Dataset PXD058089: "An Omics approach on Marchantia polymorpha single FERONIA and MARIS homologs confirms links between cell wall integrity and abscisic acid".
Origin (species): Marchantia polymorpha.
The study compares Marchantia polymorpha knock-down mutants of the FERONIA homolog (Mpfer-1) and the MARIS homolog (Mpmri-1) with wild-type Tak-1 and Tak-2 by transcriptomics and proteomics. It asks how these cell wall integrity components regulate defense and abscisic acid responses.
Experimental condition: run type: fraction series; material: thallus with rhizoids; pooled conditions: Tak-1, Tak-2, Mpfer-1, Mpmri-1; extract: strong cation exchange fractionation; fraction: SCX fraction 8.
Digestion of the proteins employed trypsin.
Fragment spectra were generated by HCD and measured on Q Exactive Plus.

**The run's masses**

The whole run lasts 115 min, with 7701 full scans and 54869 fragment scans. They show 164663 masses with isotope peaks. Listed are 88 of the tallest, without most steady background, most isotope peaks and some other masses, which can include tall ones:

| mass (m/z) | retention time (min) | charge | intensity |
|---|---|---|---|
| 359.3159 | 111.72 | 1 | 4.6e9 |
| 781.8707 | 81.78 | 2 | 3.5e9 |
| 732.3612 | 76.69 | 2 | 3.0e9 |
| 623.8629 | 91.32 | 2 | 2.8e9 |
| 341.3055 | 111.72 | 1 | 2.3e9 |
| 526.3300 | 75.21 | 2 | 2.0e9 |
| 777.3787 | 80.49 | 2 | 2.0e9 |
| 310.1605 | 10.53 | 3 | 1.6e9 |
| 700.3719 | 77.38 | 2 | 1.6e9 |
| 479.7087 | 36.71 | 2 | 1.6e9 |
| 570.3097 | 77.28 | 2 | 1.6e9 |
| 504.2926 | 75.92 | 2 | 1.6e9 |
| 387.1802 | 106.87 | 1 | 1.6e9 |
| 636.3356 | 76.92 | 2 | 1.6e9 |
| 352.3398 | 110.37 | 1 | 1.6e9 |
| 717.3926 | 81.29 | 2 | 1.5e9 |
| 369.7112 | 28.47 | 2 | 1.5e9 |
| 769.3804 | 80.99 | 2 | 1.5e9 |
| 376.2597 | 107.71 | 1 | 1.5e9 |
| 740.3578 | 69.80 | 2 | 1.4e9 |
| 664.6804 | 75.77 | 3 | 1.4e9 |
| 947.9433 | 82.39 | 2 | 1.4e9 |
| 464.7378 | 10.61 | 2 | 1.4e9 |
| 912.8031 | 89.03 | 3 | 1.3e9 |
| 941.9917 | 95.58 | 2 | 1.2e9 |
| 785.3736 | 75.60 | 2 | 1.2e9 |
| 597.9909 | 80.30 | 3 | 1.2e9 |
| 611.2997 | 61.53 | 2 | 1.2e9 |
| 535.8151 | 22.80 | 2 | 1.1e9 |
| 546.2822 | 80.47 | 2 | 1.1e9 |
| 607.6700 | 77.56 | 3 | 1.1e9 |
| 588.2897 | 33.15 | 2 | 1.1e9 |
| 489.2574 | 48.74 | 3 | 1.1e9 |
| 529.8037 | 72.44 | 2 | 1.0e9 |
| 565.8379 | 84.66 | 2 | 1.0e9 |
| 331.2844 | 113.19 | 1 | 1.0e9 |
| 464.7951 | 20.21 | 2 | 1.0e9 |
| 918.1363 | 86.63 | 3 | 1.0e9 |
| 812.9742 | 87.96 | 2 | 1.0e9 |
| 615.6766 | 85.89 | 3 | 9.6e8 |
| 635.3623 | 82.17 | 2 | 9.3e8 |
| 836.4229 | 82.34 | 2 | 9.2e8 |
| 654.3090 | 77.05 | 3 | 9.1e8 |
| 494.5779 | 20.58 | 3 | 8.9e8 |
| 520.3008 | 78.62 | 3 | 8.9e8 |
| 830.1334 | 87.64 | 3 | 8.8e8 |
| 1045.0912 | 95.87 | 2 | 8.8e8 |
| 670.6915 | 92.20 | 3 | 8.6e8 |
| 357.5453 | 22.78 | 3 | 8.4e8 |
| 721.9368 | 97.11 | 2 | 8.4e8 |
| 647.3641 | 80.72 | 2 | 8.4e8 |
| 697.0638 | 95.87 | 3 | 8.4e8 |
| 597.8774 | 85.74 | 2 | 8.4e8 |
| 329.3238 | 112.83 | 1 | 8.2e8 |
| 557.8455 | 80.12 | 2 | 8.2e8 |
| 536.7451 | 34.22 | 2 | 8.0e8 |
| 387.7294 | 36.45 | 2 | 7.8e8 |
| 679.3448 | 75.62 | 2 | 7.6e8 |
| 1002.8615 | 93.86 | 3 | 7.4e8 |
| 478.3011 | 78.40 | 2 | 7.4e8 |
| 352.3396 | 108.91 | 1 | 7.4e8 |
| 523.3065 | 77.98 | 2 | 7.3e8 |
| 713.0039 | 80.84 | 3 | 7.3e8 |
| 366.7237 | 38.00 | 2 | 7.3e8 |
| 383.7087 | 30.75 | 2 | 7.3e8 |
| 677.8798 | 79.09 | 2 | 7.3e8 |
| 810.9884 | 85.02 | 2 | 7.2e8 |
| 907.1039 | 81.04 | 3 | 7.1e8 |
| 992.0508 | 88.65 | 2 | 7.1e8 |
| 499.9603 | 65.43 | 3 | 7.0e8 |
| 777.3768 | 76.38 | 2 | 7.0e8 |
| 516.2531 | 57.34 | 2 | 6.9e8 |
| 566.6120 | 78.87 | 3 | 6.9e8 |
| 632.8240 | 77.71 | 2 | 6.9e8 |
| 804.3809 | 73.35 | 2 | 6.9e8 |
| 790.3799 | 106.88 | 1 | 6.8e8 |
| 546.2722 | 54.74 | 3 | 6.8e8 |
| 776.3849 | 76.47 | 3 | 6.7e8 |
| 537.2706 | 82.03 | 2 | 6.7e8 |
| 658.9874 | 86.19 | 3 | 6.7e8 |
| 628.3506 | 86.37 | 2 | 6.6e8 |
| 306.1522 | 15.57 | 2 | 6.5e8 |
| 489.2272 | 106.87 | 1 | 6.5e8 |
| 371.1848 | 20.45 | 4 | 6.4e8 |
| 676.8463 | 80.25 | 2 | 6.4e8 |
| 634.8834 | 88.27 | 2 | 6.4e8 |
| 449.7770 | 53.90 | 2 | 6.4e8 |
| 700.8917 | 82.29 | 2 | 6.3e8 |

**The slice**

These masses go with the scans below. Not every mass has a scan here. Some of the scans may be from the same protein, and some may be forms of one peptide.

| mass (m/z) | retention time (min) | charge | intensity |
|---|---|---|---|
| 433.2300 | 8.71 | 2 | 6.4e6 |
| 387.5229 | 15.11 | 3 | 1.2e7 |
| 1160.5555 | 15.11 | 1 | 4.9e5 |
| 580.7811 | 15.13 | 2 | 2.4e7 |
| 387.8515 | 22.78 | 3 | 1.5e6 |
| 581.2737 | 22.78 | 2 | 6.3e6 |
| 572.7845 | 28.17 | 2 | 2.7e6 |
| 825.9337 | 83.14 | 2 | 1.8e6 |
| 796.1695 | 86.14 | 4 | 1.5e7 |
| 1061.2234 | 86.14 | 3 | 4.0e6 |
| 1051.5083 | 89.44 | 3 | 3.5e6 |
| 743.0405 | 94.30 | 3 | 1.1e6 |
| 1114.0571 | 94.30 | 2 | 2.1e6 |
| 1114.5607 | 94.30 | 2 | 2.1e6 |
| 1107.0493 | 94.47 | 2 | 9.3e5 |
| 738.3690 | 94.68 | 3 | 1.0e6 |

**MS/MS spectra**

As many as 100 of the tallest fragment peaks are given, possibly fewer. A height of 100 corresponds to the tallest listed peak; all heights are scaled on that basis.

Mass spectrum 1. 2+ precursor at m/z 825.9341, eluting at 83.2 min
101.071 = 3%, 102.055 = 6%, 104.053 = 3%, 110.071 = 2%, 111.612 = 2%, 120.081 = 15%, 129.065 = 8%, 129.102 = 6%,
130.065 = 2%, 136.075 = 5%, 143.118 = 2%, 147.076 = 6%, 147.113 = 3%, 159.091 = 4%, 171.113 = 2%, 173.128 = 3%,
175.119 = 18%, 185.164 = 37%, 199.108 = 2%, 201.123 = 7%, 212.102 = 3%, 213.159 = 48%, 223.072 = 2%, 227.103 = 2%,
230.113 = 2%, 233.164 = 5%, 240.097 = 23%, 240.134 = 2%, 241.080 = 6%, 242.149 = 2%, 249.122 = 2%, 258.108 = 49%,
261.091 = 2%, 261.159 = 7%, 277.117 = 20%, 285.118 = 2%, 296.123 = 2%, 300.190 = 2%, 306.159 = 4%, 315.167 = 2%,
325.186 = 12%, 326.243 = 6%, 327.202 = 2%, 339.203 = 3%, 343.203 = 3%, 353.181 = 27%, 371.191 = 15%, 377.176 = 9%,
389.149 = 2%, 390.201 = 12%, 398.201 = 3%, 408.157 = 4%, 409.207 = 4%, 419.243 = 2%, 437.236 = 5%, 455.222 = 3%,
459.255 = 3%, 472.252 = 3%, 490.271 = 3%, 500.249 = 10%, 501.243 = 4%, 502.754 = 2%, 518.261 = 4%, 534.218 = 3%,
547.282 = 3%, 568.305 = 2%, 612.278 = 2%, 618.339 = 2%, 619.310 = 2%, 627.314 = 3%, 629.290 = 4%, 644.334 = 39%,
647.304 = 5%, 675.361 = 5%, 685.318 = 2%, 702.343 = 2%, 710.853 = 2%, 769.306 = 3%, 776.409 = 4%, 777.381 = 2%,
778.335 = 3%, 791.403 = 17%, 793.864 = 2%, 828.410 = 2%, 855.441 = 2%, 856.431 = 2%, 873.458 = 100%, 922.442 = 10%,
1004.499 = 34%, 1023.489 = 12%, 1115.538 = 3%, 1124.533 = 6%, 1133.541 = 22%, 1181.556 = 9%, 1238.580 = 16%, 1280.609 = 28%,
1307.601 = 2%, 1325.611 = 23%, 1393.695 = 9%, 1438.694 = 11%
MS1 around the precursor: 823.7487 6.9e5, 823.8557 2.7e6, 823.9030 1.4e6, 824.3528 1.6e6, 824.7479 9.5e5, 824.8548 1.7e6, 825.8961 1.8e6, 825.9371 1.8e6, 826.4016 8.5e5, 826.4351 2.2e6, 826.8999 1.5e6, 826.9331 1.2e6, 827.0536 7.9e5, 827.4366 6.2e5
Matched peaks:
m/z 175.12: y1 +R
m/z 377.18: y3 +SD
m/z 547.28: y5 +GI
m/z 644.33: y6 +P
m/z 791.40: y7 +F
m/z 922.44: y8 +M
m/z 1023.49: y9 +T
m/z 1124.53: y10 +T
m/z 1181.56: y11 +G
m/z 1238.58: y12 +G
m/z 1325.61: y13 +S
m/z 1438.69: y14 +L
m/z 213.16: b2 +IV
m/z 326.24: b3 +L
m/z 472.25: y4-H2O
m/z 627.31: y6-NH3
m/z 1307.60: y13-H2O
m/z 185.16: a2
m/z 300.19: VLS internal
m/z 315.17: LSGG internal
m/z 104.05: imm(M)
m/z 120.08: imm(F)
Call: IVLSGGTTMFPGISDR - high

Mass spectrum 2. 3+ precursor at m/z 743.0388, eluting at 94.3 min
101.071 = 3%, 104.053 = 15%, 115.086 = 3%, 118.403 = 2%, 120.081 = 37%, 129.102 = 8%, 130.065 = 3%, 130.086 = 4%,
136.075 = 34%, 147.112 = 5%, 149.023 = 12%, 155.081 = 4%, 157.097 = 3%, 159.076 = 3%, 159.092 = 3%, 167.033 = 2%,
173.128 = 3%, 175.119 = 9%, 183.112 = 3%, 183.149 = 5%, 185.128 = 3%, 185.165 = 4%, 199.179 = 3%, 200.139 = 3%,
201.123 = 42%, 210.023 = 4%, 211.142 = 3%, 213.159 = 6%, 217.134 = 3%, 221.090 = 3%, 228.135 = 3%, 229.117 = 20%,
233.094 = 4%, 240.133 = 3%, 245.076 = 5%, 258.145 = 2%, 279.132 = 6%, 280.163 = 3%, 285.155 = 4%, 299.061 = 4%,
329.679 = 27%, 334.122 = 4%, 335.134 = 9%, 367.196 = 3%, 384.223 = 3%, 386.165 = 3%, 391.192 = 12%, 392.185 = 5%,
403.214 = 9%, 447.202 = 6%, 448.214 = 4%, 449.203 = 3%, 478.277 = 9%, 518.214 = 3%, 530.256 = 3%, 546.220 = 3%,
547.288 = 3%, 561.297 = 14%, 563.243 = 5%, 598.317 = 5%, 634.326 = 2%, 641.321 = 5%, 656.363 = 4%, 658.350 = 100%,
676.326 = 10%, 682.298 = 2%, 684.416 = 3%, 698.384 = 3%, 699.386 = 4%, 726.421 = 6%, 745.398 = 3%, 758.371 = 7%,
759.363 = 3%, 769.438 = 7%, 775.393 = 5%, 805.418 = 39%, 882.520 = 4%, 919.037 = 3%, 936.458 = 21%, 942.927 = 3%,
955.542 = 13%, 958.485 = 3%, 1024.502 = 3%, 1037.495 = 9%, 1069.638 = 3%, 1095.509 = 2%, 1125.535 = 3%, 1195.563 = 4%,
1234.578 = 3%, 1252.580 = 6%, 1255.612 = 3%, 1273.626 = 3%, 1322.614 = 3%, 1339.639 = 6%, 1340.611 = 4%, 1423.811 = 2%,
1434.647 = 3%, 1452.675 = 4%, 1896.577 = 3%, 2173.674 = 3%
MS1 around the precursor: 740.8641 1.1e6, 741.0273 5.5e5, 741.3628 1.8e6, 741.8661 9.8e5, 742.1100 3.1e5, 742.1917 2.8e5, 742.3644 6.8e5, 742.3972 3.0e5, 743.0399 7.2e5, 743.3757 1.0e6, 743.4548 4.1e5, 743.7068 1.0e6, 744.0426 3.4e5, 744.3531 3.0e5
Matched peaks:
m/z 175.12: y1 +R
m/z 391.19: y3 +SE
m/z 561.30: y5 +GI
m/z 658.35: y6 +P
m/z 329.68: y6++
m/z 805.42: y7 +F
m/z 403.21: y7++
m/z 936.46: y8 +M
m/z 1037.50: y9 +T
m/z 1195.56: y11 +GT
m/z 1252.58: y12 +G
m/z 1339.64: y13 +S
m/z 229.12: b2 +DL
m/z 392.19: b3 +Y
m/z 449.20: b4 +G
m/z 563.24: b5 +N
m/z 676.33: b6 +I
m/z 775.39: b7 +V
m/z 641.32: y6-NH3
m/z 1234.58: y12-H2O
m/z 1322.61: y13-NH3
m/z 546.22: b5-NH3
m/z 758.37: b7-NH3
m/z 958.49: b9-NH3
m/z 1273.63: b13-H2O
m/z 201.12: a2
m/z 155.08: PG internal
m/z 159.08: GT internal
m/z 185.17: IV-CO internal
m/z 200.14: NI-CO internal
m/z 213.16: IV internal
m/z 221.09: YG internal
m/z 228.14: NI internal
m/z 233.09: TM internal
m/z 240.13: LSG-H2O internal
m/z 258.15: LSG internal
m/z 285.16: GNI internal
m/z 335.13: YGN internal
m/z 384.22: GNIV internal
m/z 448.21: LYGN internal
m/z 104.05: imm(M)
m/z 120.08: imm(F)
m/z 136.08: imm(Y)
Call: DLYGNIVLSGGTTMFPGISER - very high

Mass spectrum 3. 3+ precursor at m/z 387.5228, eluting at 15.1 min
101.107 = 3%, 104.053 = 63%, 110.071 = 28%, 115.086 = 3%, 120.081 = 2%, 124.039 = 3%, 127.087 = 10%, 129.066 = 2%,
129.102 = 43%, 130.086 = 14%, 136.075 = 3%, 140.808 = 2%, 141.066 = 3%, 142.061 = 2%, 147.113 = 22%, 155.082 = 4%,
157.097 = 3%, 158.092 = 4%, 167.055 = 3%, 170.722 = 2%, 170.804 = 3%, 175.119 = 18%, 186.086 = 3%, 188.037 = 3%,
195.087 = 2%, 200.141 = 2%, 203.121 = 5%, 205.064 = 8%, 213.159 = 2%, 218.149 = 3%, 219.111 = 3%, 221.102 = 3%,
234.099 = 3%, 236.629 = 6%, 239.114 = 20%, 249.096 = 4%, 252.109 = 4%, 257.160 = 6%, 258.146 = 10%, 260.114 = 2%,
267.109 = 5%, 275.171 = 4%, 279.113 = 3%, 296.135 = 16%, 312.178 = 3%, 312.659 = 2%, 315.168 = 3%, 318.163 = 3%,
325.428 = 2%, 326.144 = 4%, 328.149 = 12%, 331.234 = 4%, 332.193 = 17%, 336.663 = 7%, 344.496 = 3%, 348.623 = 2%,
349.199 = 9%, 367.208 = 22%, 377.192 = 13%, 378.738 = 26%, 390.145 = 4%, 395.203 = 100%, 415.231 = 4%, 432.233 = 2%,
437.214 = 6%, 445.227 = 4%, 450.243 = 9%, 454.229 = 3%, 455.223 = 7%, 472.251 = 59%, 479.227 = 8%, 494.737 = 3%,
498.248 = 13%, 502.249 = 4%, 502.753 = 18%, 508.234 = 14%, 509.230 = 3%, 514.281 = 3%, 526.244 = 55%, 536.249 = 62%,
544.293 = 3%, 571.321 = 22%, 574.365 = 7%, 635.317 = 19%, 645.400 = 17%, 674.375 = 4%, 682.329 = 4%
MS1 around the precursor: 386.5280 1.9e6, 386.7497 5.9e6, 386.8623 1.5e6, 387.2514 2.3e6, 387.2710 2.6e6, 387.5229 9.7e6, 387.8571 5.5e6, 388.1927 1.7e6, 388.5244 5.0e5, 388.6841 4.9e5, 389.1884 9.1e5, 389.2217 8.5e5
Matched peaks:
m/z 147.11: y1 +K
m/z 275.17: y2 +Q
m/z 332.19: y3 +G
m/z 479.23: y4 +M[Oxidation]
m/z 536.25: y5 +G
m/z 635.32: y6 +V
m/z 318.16: y6++
m/z 239.11: b2 +HT
m/z 296.14: b3 +G
m/z 395.20: b4 +V
m/z 526.24: b5 +M
m/z 682.33: b7 +VG
m/z 129.10: y1-H2O
m/z 130.09: y1-NH3
m/z 257.16: y2-H2O
m/z 258.15: y2-NH3
m/z 315.17: y3-NH3
m/z 415.23: y4-CH4SO
m/z 472.25: y5-CH4SO
m/z 260.11: y5-NH3++
m/z 571.32: y6-CH4SO
m/z 221.10: b2-H2O
m/z 377.19: b4-H2O
m/z 508.23: b5-H2O
m/z 367.21: a4
m/z 498.25: a5
m/z 157.10: GV internal
m/z 158.09: GQ-CO internal
m/z 186.09: GQ internal
m/z 205.06: GM[Oxidation] internal
m/z 390.15: GM[Oxidation]GQ internal
m/z 101.11: imm(K)
m/z 104.05: imm(M)
m/z 110.07: imm(H)
Call: HTGVMVGM[Oxidation]GQK - very high

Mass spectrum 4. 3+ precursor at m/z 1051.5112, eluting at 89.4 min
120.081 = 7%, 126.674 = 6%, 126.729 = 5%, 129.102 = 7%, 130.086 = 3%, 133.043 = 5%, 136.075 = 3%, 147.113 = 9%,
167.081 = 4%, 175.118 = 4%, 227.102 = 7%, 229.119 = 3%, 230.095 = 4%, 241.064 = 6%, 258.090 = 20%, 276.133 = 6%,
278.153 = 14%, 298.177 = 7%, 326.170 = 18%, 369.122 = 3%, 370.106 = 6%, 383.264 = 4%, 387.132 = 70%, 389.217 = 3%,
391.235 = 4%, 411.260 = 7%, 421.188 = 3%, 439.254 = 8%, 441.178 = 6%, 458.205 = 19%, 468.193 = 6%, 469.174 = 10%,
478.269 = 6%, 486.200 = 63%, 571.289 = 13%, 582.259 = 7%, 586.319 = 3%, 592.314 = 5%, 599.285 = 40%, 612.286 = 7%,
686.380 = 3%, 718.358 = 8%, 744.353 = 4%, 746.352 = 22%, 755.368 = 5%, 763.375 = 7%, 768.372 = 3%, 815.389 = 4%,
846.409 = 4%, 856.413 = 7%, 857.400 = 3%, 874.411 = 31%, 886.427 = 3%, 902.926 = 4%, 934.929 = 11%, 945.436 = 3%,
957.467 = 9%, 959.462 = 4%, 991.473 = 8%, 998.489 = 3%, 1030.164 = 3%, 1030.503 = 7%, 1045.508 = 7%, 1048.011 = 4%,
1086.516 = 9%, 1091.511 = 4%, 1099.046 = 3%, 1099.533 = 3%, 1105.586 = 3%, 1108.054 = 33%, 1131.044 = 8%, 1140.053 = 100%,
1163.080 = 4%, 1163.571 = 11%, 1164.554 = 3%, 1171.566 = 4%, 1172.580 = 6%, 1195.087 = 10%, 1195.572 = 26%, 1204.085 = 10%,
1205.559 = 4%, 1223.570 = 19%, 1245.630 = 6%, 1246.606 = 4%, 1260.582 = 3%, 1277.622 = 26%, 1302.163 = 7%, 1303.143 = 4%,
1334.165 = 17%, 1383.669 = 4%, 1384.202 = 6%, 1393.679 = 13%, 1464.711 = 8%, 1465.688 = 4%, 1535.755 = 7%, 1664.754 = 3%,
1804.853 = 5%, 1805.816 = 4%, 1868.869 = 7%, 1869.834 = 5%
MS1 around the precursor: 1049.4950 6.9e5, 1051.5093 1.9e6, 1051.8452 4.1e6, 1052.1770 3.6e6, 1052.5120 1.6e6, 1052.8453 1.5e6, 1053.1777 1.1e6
Matched peaks:
m/z 147.11: y1 +K
m/z 278.15: y2 +M
m/z 391.24: y3 +I
m/z 478.27: y4 +S
m/z 592.31: y5 +N
m/z 755.37: y6 +Y
m/z 856.41: y7 +T
m/z 957.47: y8 +T
m/z 1086.52: y9 +E
m/z 1223.57: y10 +H
m/z 612.29: y10++
m/z 1393.68: y12 +GI
m/z 1464.71: y13 +A
m/z 1535.76: y14 +A
m/z 768.37: y14++
m/z 1868.87: y17 +GM[Oxidation]E
m/z 934.93: y17++
m/z 991.47: y18++ +I
m/z 1048.01: y19++ +L
m/z 1091.51: y20++ +S
m/z 1140.05: y21++ +P
m/z 1204.09: y22++ +Q
m/z 1277.62: y23++ +F
m/z 1334.17: y24++ +L
m/z 258.09: b2 +C[Carbamidomethyl]P
m/z 387.13: b3 +E
m/z 486.20: b4 +V
m/z 599.29: b5 +L
m/z 746.35: b6 +F
m/z 874.41: b7 +Q
m/z 1171.57: b10 +PSL
m/z 129.10: y1-H2O
m/z 130.09: y1-NH3
m/z 1205.56: y10-H2O
m/z 1804.85: y17-CH4SO
m/z 902.93: y17-CH4SO++
m/z 1108.05: y21-CH4SO++
m/z 1131.04: y21-H2O++
m/z 1195.09: y22-H2O++
m/z 1195.57: y22-NH3++
m/z 1302.16: y24-CH4SO++
m/z 369.12: b3-H2O
m/z 468.19: b4-H2O
m/z 133.04: a1
m/z 230.10: a2
m/z 458.21: a4
m/z 571.29: a5
m/z 718.36: a6
m/z 1045.51: prec-H2O+++
m/z 227.10: PE internal
m/z 229.12: EV internal
m/z 276.13: FQ internal
m/z 298.18: PSL internal
m/z 326.17: PEV internal
m/z 389.22: LFQ internal
m/z 411.26: PSLI internal
m/z 439.25: PEVL internal
m/z 586.32: PEVLF internal
m/z 120.08: imm(F)
m/z 136.08: imm(Y)
m/z 1172.58: b10 M+1
Call: C[Carbamidomethyl]PEVLFQPSLIGM[Oxidation]EAAGIHETTYNSIMK - very high

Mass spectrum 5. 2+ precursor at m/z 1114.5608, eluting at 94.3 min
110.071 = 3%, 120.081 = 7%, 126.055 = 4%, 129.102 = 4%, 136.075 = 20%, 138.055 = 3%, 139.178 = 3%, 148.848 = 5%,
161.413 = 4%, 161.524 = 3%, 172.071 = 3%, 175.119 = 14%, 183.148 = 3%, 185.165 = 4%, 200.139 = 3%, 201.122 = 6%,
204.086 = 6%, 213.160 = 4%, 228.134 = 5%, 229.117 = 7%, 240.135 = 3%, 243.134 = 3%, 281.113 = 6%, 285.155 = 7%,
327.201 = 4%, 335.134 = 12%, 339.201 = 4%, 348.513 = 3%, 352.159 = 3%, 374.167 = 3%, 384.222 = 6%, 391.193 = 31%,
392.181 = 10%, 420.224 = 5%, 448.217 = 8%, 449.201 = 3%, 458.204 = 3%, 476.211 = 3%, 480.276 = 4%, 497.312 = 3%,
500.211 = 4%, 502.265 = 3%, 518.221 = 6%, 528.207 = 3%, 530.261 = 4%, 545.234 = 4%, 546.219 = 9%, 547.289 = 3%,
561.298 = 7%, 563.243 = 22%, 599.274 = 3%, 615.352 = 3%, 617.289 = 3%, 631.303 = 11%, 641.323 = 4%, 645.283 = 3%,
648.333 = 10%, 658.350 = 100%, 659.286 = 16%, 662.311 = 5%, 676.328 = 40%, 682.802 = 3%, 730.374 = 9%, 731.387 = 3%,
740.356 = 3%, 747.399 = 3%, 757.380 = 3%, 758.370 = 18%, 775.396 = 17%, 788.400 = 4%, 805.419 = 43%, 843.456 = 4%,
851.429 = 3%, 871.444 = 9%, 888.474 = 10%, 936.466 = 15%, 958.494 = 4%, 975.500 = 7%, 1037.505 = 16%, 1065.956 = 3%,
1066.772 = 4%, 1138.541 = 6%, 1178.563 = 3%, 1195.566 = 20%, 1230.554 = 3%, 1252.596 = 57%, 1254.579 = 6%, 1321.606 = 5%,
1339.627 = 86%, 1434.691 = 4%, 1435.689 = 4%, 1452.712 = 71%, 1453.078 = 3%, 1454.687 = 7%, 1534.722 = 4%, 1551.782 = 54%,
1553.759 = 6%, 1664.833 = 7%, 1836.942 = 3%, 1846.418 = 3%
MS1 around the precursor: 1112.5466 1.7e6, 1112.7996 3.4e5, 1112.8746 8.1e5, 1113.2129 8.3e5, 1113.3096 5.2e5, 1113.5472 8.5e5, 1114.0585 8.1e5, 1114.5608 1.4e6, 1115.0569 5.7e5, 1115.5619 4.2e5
Matched peaks:
m/z 175.12: y1 +R
m/z 391.19: y3 +SE
m/z 561.30: y5 +GI
m/z 658.35: y6 +P
m/z 805.42: y7 +F
m/z 936.47: y8 +M
m/z 1037.51: y9 +T
m/z 1195.57: y11 +GT
m/z 1252.60: y12 +G
m/z 1339.63: y13 +S
m/z 1452.71: y14 +L
m/z 1551.78: y15 +V
m/z 229.12: b2 +DL
m/z 392.18: b3 +Y
m/z 449.20: b4 +G
m/z 563.24: b5 +N
m/z 676.33: b6 +I
m/z 775.40: b7 +V
m/z 888.47: b8 +L
m/z 641.32: y6-NH3
m/z 1321.61: y13-H2O
m/z 1434.69: y14-H2O
m/z 1435.69: y14-NH3
m/z 374.17: b3-H2O
m/z 545.23: b5-H2O
m/z 546.22: b5-NH3
m/z 757.38: b7-H2O
m/z 758.37: b7-NH3
m/z 958.49: b9-NH3
m/z 201.12: a2
m/z 648.33: a6
m/z 747.40: a7
m/z 172.07: GN internal
m/z 185.17: IV-CO internal
m/z 200.14: NI-CO internal
m/z 213.16: IV internal
m/z 228.13: NI internal
m/z 285.16: GNI internal
m/z 327.20: NIV internal
m/z 335.13: YGN internal
m/z 384.22: GNIV internal
m/z 448.22: LYGN internal
m/z 120.08: imm(F)
m/z 136.08: imm(Y)
Call: DLYGNIVLSGGTTMFPGISER isolated at M+1 - very high

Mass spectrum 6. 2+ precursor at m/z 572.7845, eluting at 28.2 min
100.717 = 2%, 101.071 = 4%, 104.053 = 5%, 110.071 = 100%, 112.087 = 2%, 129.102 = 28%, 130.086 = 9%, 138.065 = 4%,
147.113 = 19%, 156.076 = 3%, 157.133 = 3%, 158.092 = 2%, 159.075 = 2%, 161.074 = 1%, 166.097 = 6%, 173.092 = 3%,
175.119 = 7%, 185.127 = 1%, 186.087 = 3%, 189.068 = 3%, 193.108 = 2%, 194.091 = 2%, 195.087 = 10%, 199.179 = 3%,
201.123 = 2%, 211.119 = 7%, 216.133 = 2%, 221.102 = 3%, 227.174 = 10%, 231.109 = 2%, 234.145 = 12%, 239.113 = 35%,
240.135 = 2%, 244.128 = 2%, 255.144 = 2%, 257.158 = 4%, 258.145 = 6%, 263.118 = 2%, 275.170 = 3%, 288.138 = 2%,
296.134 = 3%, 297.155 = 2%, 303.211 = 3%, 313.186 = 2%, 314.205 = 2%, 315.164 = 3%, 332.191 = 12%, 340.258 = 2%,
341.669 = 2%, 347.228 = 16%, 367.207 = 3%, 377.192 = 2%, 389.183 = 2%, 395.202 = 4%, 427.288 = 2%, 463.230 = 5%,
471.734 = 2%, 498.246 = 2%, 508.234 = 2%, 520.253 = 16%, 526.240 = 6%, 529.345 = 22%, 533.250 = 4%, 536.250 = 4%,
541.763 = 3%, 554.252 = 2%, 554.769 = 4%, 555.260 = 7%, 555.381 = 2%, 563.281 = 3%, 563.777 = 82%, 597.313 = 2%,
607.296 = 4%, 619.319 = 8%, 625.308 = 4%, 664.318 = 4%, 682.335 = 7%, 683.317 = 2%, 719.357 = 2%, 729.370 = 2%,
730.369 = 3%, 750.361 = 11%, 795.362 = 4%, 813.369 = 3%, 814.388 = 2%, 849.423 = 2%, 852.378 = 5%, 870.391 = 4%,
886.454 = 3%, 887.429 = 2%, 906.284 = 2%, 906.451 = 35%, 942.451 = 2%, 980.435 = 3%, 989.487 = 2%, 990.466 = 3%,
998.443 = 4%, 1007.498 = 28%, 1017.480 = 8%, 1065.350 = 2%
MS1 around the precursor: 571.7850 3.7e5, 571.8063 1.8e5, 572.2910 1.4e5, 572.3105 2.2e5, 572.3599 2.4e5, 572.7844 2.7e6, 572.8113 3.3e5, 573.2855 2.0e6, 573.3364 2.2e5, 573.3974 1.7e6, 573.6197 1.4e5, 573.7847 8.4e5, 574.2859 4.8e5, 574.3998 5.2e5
Against scan 3, this peptide measures about 15.99 Da lighter. Recurring here: scan 3's b2, b3, b4, b5, b7, y1, y2 and y3. Shifted by that mass: that scan's y4 to 463.23, y5 to 520.25, y6 to 619.32.
Matched peaks:
m/z 147.11: y1 +K
m/z 275.17: y2 +Q
m/z 332.19: y3 +G
m/z 463.23: y4 +M
m/z 520.25: y5 +G
m/z 619.32: y6 +V
m/z 750.36: y7 +M
m/z 849.42: y8 +V
m/z 906.45: y9 +G
m/z 1007.50: y10 +T
m/z 239.11: b2 +HT
m/z 296.13: b3 +G
m/z 395.20: b4 +V
m/z 526.24: b5 +M
m/z 625.31: b6 +V
m/z 682.34: b7 +G
m/z 341.67: b7++
m/z 813.37: b8 +M
m/z 870.39: b9 +G
m/z 998.44: b10 +Q
m/z 129.10: y1-H2O
m/z 130.09: y1-NH3
m/z 257.16: y2-H2O
m/z 258.15: y2-NH3
m/z 315.16: y3-NH3
m/z 989.49: y10-H2O
m/z 990.47: y10-NH3
m/z 221.10: b2-H2O
m/z 377.19: b4-H2O
m/z 508.23: b5-H2O
m/z 607.30: b6-H2O
m/z 664.32: b7-H2O
m/z 795.36: b8-H2O
m/z 852.38: b9-H2O
m/z 980.44: b10-H2O
m/z 211.12: a2
m/z 367.21: a4
m/z 498.25: a5
m/z 597.31: a6
m/z 563.78: prec-H2O++
m/z 158.09: GQ-CO internal
m/z 159.08: TG internal
m/z 161.07: GM-CO internal
m/z 186.09: GQ internal
m/z 189.07: GM internal
m/z 288.14: GVM internal
m/z 389.18: TGVM internal
m/z 101.07: imm(Q)
m/z 104.05: imm(M)
m/z 110.07: imm(H)
Call: HTGVMVGMGQK - very high

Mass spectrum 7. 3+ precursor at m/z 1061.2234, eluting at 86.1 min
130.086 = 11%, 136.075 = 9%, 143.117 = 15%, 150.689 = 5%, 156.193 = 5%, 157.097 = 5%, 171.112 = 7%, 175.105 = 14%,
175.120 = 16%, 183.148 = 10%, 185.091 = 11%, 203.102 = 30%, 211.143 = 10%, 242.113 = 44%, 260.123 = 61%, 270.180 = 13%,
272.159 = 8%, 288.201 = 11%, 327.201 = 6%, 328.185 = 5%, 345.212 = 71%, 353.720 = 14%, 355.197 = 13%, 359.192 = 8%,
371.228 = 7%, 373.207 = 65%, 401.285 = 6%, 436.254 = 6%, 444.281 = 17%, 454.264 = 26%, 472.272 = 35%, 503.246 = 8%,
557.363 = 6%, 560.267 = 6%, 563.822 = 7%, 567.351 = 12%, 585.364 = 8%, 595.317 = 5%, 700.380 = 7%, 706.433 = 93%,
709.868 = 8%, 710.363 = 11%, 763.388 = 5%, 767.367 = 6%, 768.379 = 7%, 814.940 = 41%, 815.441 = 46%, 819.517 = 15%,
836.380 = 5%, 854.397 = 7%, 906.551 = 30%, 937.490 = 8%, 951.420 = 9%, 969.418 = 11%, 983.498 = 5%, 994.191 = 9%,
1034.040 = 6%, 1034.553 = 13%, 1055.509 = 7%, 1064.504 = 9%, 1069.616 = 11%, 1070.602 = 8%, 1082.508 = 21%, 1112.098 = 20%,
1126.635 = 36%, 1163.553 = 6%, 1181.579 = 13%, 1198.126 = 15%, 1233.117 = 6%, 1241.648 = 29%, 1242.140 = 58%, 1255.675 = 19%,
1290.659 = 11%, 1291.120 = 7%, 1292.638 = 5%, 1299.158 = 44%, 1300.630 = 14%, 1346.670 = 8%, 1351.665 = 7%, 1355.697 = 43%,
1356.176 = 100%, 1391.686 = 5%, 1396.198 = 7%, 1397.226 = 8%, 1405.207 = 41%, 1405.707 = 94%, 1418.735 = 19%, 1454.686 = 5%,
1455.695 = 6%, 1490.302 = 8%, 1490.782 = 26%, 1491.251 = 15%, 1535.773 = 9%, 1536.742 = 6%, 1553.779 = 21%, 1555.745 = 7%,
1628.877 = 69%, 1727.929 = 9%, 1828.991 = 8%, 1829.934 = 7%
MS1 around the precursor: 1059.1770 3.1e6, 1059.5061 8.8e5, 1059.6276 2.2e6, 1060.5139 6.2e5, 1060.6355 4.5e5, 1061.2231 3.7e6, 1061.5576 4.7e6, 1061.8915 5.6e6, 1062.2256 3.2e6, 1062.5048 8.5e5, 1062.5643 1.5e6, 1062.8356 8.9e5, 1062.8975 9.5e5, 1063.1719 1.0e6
Matched peaks:
m/z 175.12: y1 +R
m/z 288.20: y2 +L
m/z 401.29: y3 +I
m/z 706.43: y6 +PHA
m/z 353.72: y6++
m/z 819.52: y7 +L
m/z 906.55: y8 +S
m/z 1069.62: y9 +Y
m/z 1126.64: y10 +G
m/z 563.82: y10++
m/z 1255.68: y11 +E
m/z 1418.74: y12 +Y
m/z 709.87: y12++
m/z 1628.88: y14 +PI
m/z 814.94: y14++
m/z 1727.93: y15 +V
m/z 1828.99: y16 +T
m/z 1034.04: y18++ +TH
m/z 1112.10: y20++ +GV
m/z 1198.13: y22++ +GD
m/z 1241.65: y23++ +S
m/z 1299.16: y24++ +D
m/z 1405.21: y26++ +VL
m/z 203.10: b2 +TT
m/z 260.12: b3 +G
m/z 373.21: b4 +I
m/z 472.27: b5 +V
m/z 585.36: b6 +L
m/z 700.38: b7 +D
m/z 1454.69: b15
m/z 1553.78: b16 +V
m/z 345.21: y6-NH3++
m/z 1233.12: y23-NH3++
m/z 1396.20: y26-H2O++
m/z 185.09: b2-H2O
m/z 242.11: b3-H2O
m/z 355.20: b4-H2O
m/z 454.26: b5-H2O
m/z 567.35: b6-H2O
m/z 1535.77: b16-H2O
m/z 768.38: b16-H2O++
m/z 1346.67: b26-H2O++
m/z 175.11: a2
m/z 444.28: a5
m/z 557.36: a6
m/z 143.12: GI-CO internal
m/z 157.10: GV internal
m/z 171.11: GI internal
m/z 183.15: PI-CO internal
m/z 211.14: PI internal
m/z 270.18: GIV internal
m/z 272.16: TGI internal
m/z 328.19: VLD internal
m/z 371.23: TGIV internal
m/z 503.25: PIYE internal
m/z 560.27: PIYEG internal
m/z 136.08: imm(Y)
m/z 710.36: y12++ M+1
m/z 815.44: y14++ M+1
m/z 1242.14: y23++ M+1
m/z 1405.71: y26++ M+1
m/z 1455.70: b15 M+1
Call: TTGIVLDSGDGVTHTVPIYEGYSLPHAILR - very high

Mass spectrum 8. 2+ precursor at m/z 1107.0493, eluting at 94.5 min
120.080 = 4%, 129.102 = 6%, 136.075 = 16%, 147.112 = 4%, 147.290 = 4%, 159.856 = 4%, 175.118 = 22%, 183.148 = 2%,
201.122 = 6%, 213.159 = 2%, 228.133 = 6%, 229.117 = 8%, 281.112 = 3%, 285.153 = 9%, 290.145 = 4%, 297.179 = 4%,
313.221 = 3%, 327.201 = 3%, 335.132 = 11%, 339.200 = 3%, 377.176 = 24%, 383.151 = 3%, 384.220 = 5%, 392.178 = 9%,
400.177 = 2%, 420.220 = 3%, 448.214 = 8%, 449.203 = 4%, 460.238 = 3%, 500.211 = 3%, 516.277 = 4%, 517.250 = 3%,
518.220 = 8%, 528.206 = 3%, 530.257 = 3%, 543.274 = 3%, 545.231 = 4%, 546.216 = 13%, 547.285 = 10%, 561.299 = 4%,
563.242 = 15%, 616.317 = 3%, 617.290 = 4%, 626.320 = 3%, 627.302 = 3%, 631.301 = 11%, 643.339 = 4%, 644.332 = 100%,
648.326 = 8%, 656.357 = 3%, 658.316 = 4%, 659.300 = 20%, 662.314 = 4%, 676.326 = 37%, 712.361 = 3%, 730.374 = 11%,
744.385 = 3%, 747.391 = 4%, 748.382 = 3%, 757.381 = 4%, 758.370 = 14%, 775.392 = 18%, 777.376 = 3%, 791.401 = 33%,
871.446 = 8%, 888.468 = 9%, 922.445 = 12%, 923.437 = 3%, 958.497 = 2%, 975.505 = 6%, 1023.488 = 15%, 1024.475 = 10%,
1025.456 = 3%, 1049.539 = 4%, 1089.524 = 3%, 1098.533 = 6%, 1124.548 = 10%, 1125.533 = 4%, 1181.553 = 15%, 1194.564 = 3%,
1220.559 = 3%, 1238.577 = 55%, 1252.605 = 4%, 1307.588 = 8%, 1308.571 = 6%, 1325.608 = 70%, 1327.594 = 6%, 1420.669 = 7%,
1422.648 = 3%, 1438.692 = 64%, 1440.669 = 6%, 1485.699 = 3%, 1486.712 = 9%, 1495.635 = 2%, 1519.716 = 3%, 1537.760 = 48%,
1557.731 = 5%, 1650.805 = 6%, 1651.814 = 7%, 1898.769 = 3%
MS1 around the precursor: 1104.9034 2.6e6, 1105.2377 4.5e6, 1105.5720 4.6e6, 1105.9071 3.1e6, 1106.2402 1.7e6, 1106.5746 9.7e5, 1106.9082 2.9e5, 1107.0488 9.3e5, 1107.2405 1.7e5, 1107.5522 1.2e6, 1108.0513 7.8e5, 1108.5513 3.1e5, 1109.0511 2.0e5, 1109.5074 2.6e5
Compared with scan 1, the neutral mass is about 562.23 Da heavier. Recurring here: scan 1's y6, y7, y8, y9, y11, y12, y13 and y14. Moved by the same mass: scan 1's b2 to 775.39 (b7 here), b3 to 888.47 (b8 here).
Matched peaks:
m/z 175.12: y1 +R
m/z 290.15: y2 +D
m/z 377.18: y3 +S
m/z 547.29: y5 +GI
m/z 644.33: y6 +P
m/z 791.40: y7 +F
m/z 922.45: y8 +M
m/z 1023.49: y9 +T
m/z 1181.55: y11 +GT
m/z 1238.58: y12 +G
m/z 1325.61: y13 +S
m/z 1438.69: y14 +L
m/z 1537.76: y15 +V
m/z 1049.54: y20++
m/z 229.12: b2 +DL
m/z 392.18: b3 +Y
m/z 449.20: b4 +G
m/z 563.24: b5 +N
m/z 676.33: b6 +I
m/z 775.39: b7 +V
m/z 888.47: b8 +L
m/z 975.51: b9 +S
m/z 530.26: y5-NH3
m/z 626.32: y6-H2O
m/z 627.30: y6-NH3
m/z 1220.56: y12-H2O
m/z 1307.59: y13-H2O
m/z 1308.57: y13-NH3
m/z 1420.67: y14-H2O
m/z 545.23: b5-H2O
m/z 546.22: b5-NH3
m/z 658.32: b6-H2O
m/z 659.30: b6-NH3
m/z 757.38: b7-H2O
m/z 758.37: b7-NH3
m/z 871.45: b8-NH3
m/z 201.12: a2
m/z 1098.53: prec-NH3++
m/z 213.16: IV internal
m/z 228.13: NI internal
m/z 285.15: GNI internal
m/z 327.20: NIV internal
m/z 335.13: YGN internal
m/z 384.22: GNIV internal
m/z 448.21: LYGN internal
m/z 120.08: imm(F)
m/z 136.08: imm(Y)
Call: DLYGNIVLSGGTTMFPGISDR - very high

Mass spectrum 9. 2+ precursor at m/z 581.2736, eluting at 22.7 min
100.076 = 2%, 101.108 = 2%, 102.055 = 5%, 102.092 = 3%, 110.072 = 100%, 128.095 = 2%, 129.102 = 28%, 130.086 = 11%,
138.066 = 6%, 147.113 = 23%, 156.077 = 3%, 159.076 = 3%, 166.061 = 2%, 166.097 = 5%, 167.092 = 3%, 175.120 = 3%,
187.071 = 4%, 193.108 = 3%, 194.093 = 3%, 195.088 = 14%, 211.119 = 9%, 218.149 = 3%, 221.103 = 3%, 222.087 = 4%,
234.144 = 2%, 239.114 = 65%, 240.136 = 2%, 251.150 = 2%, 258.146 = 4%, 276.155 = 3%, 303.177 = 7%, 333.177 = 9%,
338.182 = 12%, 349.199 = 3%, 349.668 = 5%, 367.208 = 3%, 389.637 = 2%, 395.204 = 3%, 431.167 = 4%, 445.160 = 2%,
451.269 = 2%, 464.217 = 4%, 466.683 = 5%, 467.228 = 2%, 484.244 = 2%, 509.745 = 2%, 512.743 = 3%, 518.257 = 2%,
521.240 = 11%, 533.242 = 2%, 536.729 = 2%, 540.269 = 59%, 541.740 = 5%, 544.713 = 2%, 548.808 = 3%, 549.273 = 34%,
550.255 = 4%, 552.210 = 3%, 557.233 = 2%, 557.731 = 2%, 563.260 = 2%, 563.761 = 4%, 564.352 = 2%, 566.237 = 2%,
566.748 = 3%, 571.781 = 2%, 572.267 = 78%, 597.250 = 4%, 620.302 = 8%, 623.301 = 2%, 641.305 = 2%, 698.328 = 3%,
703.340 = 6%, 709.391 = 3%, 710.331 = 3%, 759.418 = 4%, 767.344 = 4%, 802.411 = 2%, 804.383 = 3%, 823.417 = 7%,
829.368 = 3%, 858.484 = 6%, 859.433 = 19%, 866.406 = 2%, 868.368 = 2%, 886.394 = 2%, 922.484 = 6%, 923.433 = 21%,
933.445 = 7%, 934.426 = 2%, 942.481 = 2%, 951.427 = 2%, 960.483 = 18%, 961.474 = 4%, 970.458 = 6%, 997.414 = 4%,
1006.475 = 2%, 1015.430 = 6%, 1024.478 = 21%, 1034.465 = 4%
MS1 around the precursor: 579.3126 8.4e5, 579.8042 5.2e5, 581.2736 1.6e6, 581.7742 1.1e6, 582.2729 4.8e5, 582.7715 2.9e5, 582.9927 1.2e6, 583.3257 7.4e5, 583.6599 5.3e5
Relative to scan 3, this peptide measures about 0.99 Da heavier. Recurring here: scan 3's b2, b4 and y1. Shifted by that mass: that scan's y2 to 276.16, y3 to 333.18.
Matched peaks:
m/z 147.11: y1 +K
m/z 276.16: y2 +Q[Deamidated]
m/z 333.18: y3 +G
m/z 464.22: y4 +M
m/z 521.24: y5 +G
m/z 620.30: y6 +V
m/z 767.34: y7 +M[Oxidation]
m/z 866.41: y8 +V
m/z 923.43: y9 +G
m/z 1024.48: y10 +T
m/z 512.74: y10++
m/z 239.11: b2 +HT
m/z 395.20: b4 +GV
m/z 641.31: b6 +M[Oxidation]V
m/z 698.33: b7 +G
m/z 349.67: b7++
m/z 829.37: b8 +M
m/z 886.39: b9 +G
m/z 1015.43: b10 +Q[Deamidated]
m/z 129.10: y1-H2O
m/z 130.09: y1-NH3
m/z 258.15: y2-H2O
m/z 703.34: y7-CH4SO
m/z 802.41: y8-CH4SO
m/z 859.43: y9-CH4SO
m/z 960.48: y10-CH4SO
m/z 1006.48: y10-H2O
m/z 221.10: b2-H2O
m/z 623.30: b6-H2O
m/z 997.41: b10-H2O
m/z 211.12: a2
m/z 367.21: a4
m/z 549.27: prec-CH4SO++
m/z 572.27: prec-H2O++
m/z 159.08: TG internal
m/z 187.07: GQ[Deamidated] internal
m/z 101.11: imm(K)
m/z 110.07: imm(H)
Call: HTGVM[Oxidation]VGMGQ[Deamidated]K - very high

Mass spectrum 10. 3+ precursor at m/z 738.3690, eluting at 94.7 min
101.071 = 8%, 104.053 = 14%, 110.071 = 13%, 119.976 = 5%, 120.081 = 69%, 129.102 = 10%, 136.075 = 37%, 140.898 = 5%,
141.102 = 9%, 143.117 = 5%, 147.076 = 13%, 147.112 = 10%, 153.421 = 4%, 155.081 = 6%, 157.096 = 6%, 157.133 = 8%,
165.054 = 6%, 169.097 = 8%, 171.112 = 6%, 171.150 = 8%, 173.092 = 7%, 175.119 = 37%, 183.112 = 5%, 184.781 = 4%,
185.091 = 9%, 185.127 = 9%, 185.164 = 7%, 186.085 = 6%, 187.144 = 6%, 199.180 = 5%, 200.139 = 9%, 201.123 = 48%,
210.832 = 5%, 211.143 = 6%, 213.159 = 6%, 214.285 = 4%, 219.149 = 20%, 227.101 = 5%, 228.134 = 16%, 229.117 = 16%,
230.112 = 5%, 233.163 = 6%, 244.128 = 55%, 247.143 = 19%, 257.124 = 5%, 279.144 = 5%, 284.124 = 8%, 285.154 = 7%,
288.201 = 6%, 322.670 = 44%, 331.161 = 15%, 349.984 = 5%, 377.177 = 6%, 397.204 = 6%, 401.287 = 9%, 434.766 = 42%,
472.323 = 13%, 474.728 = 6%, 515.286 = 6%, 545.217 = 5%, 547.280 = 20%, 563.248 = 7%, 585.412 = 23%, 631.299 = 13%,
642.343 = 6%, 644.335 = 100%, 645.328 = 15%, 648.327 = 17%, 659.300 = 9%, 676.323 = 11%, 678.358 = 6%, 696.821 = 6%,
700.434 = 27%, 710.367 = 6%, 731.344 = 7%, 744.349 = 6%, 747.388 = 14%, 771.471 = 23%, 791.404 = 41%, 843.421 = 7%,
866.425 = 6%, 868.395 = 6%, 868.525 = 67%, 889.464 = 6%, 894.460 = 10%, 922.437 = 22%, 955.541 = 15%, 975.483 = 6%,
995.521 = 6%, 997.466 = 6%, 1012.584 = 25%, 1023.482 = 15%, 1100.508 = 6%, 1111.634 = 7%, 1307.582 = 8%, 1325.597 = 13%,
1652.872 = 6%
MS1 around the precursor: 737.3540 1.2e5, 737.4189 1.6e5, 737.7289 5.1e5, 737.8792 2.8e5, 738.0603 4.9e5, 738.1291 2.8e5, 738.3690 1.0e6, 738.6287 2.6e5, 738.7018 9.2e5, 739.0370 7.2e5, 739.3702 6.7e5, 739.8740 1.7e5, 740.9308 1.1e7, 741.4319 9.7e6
Same neutral mass as scan 8, in a different charge state and at about the same time. Recurring here: scan 8's y1, y3, y5, y6, y7, y8, y9 and y13.
Matched peaks:
m/z 175.12: y1 +R
m/z 377.18: y3 +SD
m/z 547.28: y5 +GI
m/z 644.34: y6 +P
m/z 322.67: y6++
m/z 791.40: y7 +F
m/z 922.44: y8 +M
m/z 1023.48: y9 +T
m/z 1325.60: y13
m/z 229.12: b2 +DL
m/z 563.25: b5 +YGN
m/z 676.32: b6 +I
m/z 1307.58: y13-H2O
m/z 659.30: b6-NH3
m/z 201.12: a2
m/z 285.15: GNI internal
m/z 104.05: imm(M)
m/z 120.08: imm(F)
m/z 136.08: imm(Y)
Call: DLYGNIVLSGGTTMFPGISDR - very high

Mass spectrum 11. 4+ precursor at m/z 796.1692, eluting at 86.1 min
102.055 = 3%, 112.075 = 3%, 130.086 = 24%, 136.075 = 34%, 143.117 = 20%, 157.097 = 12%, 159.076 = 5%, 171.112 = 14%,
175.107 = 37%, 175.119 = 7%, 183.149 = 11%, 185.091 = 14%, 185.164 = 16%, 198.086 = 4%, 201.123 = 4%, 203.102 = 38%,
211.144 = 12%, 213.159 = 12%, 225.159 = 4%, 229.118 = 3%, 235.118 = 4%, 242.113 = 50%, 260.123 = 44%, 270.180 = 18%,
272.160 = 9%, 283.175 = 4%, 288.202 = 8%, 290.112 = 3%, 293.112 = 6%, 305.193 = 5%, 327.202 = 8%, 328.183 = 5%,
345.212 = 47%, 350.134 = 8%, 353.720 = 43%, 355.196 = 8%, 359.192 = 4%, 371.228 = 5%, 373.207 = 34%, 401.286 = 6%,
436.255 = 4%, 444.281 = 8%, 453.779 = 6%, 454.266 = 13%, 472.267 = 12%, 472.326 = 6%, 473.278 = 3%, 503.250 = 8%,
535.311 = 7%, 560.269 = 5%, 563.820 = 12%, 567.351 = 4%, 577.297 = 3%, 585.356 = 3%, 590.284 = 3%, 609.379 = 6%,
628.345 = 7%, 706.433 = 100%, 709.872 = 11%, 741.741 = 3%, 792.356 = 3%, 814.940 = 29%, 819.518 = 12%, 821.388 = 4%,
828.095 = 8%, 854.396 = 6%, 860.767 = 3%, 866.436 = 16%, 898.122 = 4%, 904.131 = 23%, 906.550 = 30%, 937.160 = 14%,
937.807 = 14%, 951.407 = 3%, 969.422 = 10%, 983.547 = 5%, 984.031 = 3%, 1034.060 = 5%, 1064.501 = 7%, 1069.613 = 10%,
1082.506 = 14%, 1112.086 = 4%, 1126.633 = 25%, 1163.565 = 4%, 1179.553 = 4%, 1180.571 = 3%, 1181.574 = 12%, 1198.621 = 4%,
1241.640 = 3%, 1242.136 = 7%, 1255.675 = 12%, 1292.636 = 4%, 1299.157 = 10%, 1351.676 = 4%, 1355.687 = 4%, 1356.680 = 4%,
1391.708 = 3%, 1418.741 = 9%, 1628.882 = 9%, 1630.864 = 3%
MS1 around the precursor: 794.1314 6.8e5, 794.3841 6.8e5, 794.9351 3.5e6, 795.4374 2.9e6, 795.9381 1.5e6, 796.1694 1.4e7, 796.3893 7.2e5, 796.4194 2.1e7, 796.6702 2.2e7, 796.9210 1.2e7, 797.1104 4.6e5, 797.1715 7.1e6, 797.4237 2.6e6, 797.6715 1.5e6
Same neutral mass as scan 7, at another charge and at about the same time. The peaks in common include that scan's y12, y12++, y14, y14++, y18++, y20++, y23++ and y24++.
Matched peaks:
m/z 175.12: y1 +R
m/z 288.20: y2 +L
m/z 401.29: y3 +I
m/z 472.33: y4 +A
m/z 609.38: y5 +H
m/z 305.19: y5++
m/z 706.43: y6 +P
m/z 353.72: y6++
m/z 819.52: y7 +L
m/z 906.55: y8 +S
m/z 453.78: y8++
m/z 1069.61: y9 +Y
m/z 535.31: y9++
m/z 1126.63: y10 +G
m/z 563.82: y10++
m/z 1255.68: y11 +E
m/z 628.35: y11++
m/z 1418.74: y12 +Y
m/z 709.87: y12++
m/z 1628.88: y14 +PI
m/z 814.94: y14++
m/z 1034.06: y18++
m/z 1112.09: y20++ +GV
m/z 741.74: y20+++
m/z 1241.64: y23++ +SGD
m/z 828.10: y23+++
m/z 1299.16: y24++ +D
m/z 866.44: y24+++
m/z 937.16: y26+++ +VL
m/z 203.10: b2 +TT
m/z 260.12: b3 +G
m/z 373.21: b4 +I
m/z 585.36: b6 +VL
m/z 345.21: y6-NH3++
m/z 185.09: b2-H2O
m/z 242.11: b3-H2O
m/z 355.20: b4-H2O
m/z 454.27: b5-H2O
m/z 567.35: b6-H2O
m/z 175.11: a2
m/z 143.12: GI-CO internal
m/z 157.10: GV internal
m/z 159.08: TG internal
m/z 171.11: GI internal
m/z 183.15: PI-CO internal
m/z 185.16: IV-CO internal
m/z 201.12: VT internal
m/z 211.14: PI internal
m/z 213.16: IV internal
m/z 229.12: LD internal
m/z 235.12: PH internal
m/z 270.18: GIV internal
m/z 272.16: TGI internal
m/z 293.11: YE internal
m/z 350.13: YEG internal
m/z 371.23: TGIV internal
m/z 473.28: VPIY internal
m/z 503.25: PIYE internal
m/z 560.27: PIYEG internal
m/z 102.06: imm(E)
m/z 136.08: imm(Y)
m/z 1242.14: y23++ M+1
Call: TTGIVLDSGDGVTHTVPIYEGYSLPHAILR - very high

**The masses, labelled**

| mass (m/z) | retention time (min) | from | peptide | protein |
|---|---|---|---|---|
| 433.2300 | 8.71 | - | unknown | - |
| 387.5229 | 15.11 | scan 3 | HTGVMVGM[Oxidation]GQK | Actin (A0A176WPP5) |
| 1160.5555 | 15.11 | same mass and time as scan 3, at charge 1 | HTGVMVGM[Oxidation]GQK | Actin (A0A176WPP5) |
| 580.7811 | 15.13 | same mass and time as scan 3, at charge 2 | HTGVMVGM[Oxidation]GQK | Actin (A0A176WPP5) |
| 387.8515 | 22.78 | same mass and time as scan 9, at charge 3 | HTGVM[Oxidation]VGMGQ[Deamidated]K | Actin (A0A176WPP5) |
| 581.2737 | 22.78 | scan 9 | HTGVM[Oxidation]VGMGQ[Deamidated]K | Actin (A0A176WPP5) |
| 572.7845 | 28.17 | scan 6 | HTGVMVGMGQK | Actin (A0A176WPP5) |
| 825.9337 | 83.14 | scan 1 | IVLSGGTTMFPGISDR | a variant or close relative of Actin (A0A176WPP5) |
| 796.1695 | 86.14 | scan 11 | TTGIVLDSGDGVTHTVPIYEGYSLPHAILR | Actin (A0A176WPP5) |
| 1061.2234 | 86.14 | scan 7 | TTGIVLDSGDGVTHTVPIYEGYSLPHAILR | Actin (A0A176WPP5) |
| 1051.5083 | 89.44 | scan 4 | C[Carbamidomethyl]PEVLFQPSLIGM[Oxidation]EAAGIHETTYNSIMK | a variant or close relative of Actin (A0A176WPP5) |
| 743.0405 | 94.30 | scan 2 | DLYGNIVLSGGTTMFPGISER | a variant or close relative of Actin (A0A176WPP5) |
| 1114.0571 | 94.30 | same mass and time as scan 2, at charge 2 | DLYGNIVLSGGTTMFPGISER | a variant or close relative of Actin (A0A176WPP5) |
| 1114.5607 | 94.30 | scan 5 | DLYGNIVLSGGTTMFPGISER isolated at M+1 | a variant or close relative of Actin (A0A176WPP5) |
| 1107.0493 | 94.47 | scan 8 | DLYGNIVLSGGTTMFPGISDR | a variant or close relative of Actin (A0A176WPP5) |
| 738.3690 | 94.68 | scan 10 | DLYGNIVLSGGTTMFPGISDR | a variant or close relative of Actin (A0A176WPP5) |

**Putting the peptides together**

- Scans 1, 2, 3, 4, 5, 6, 7, 8, 9, 10 and 11: 6 peptides of Actin (AXG93_763s1220, A0A176WPP5) or of its close relatives.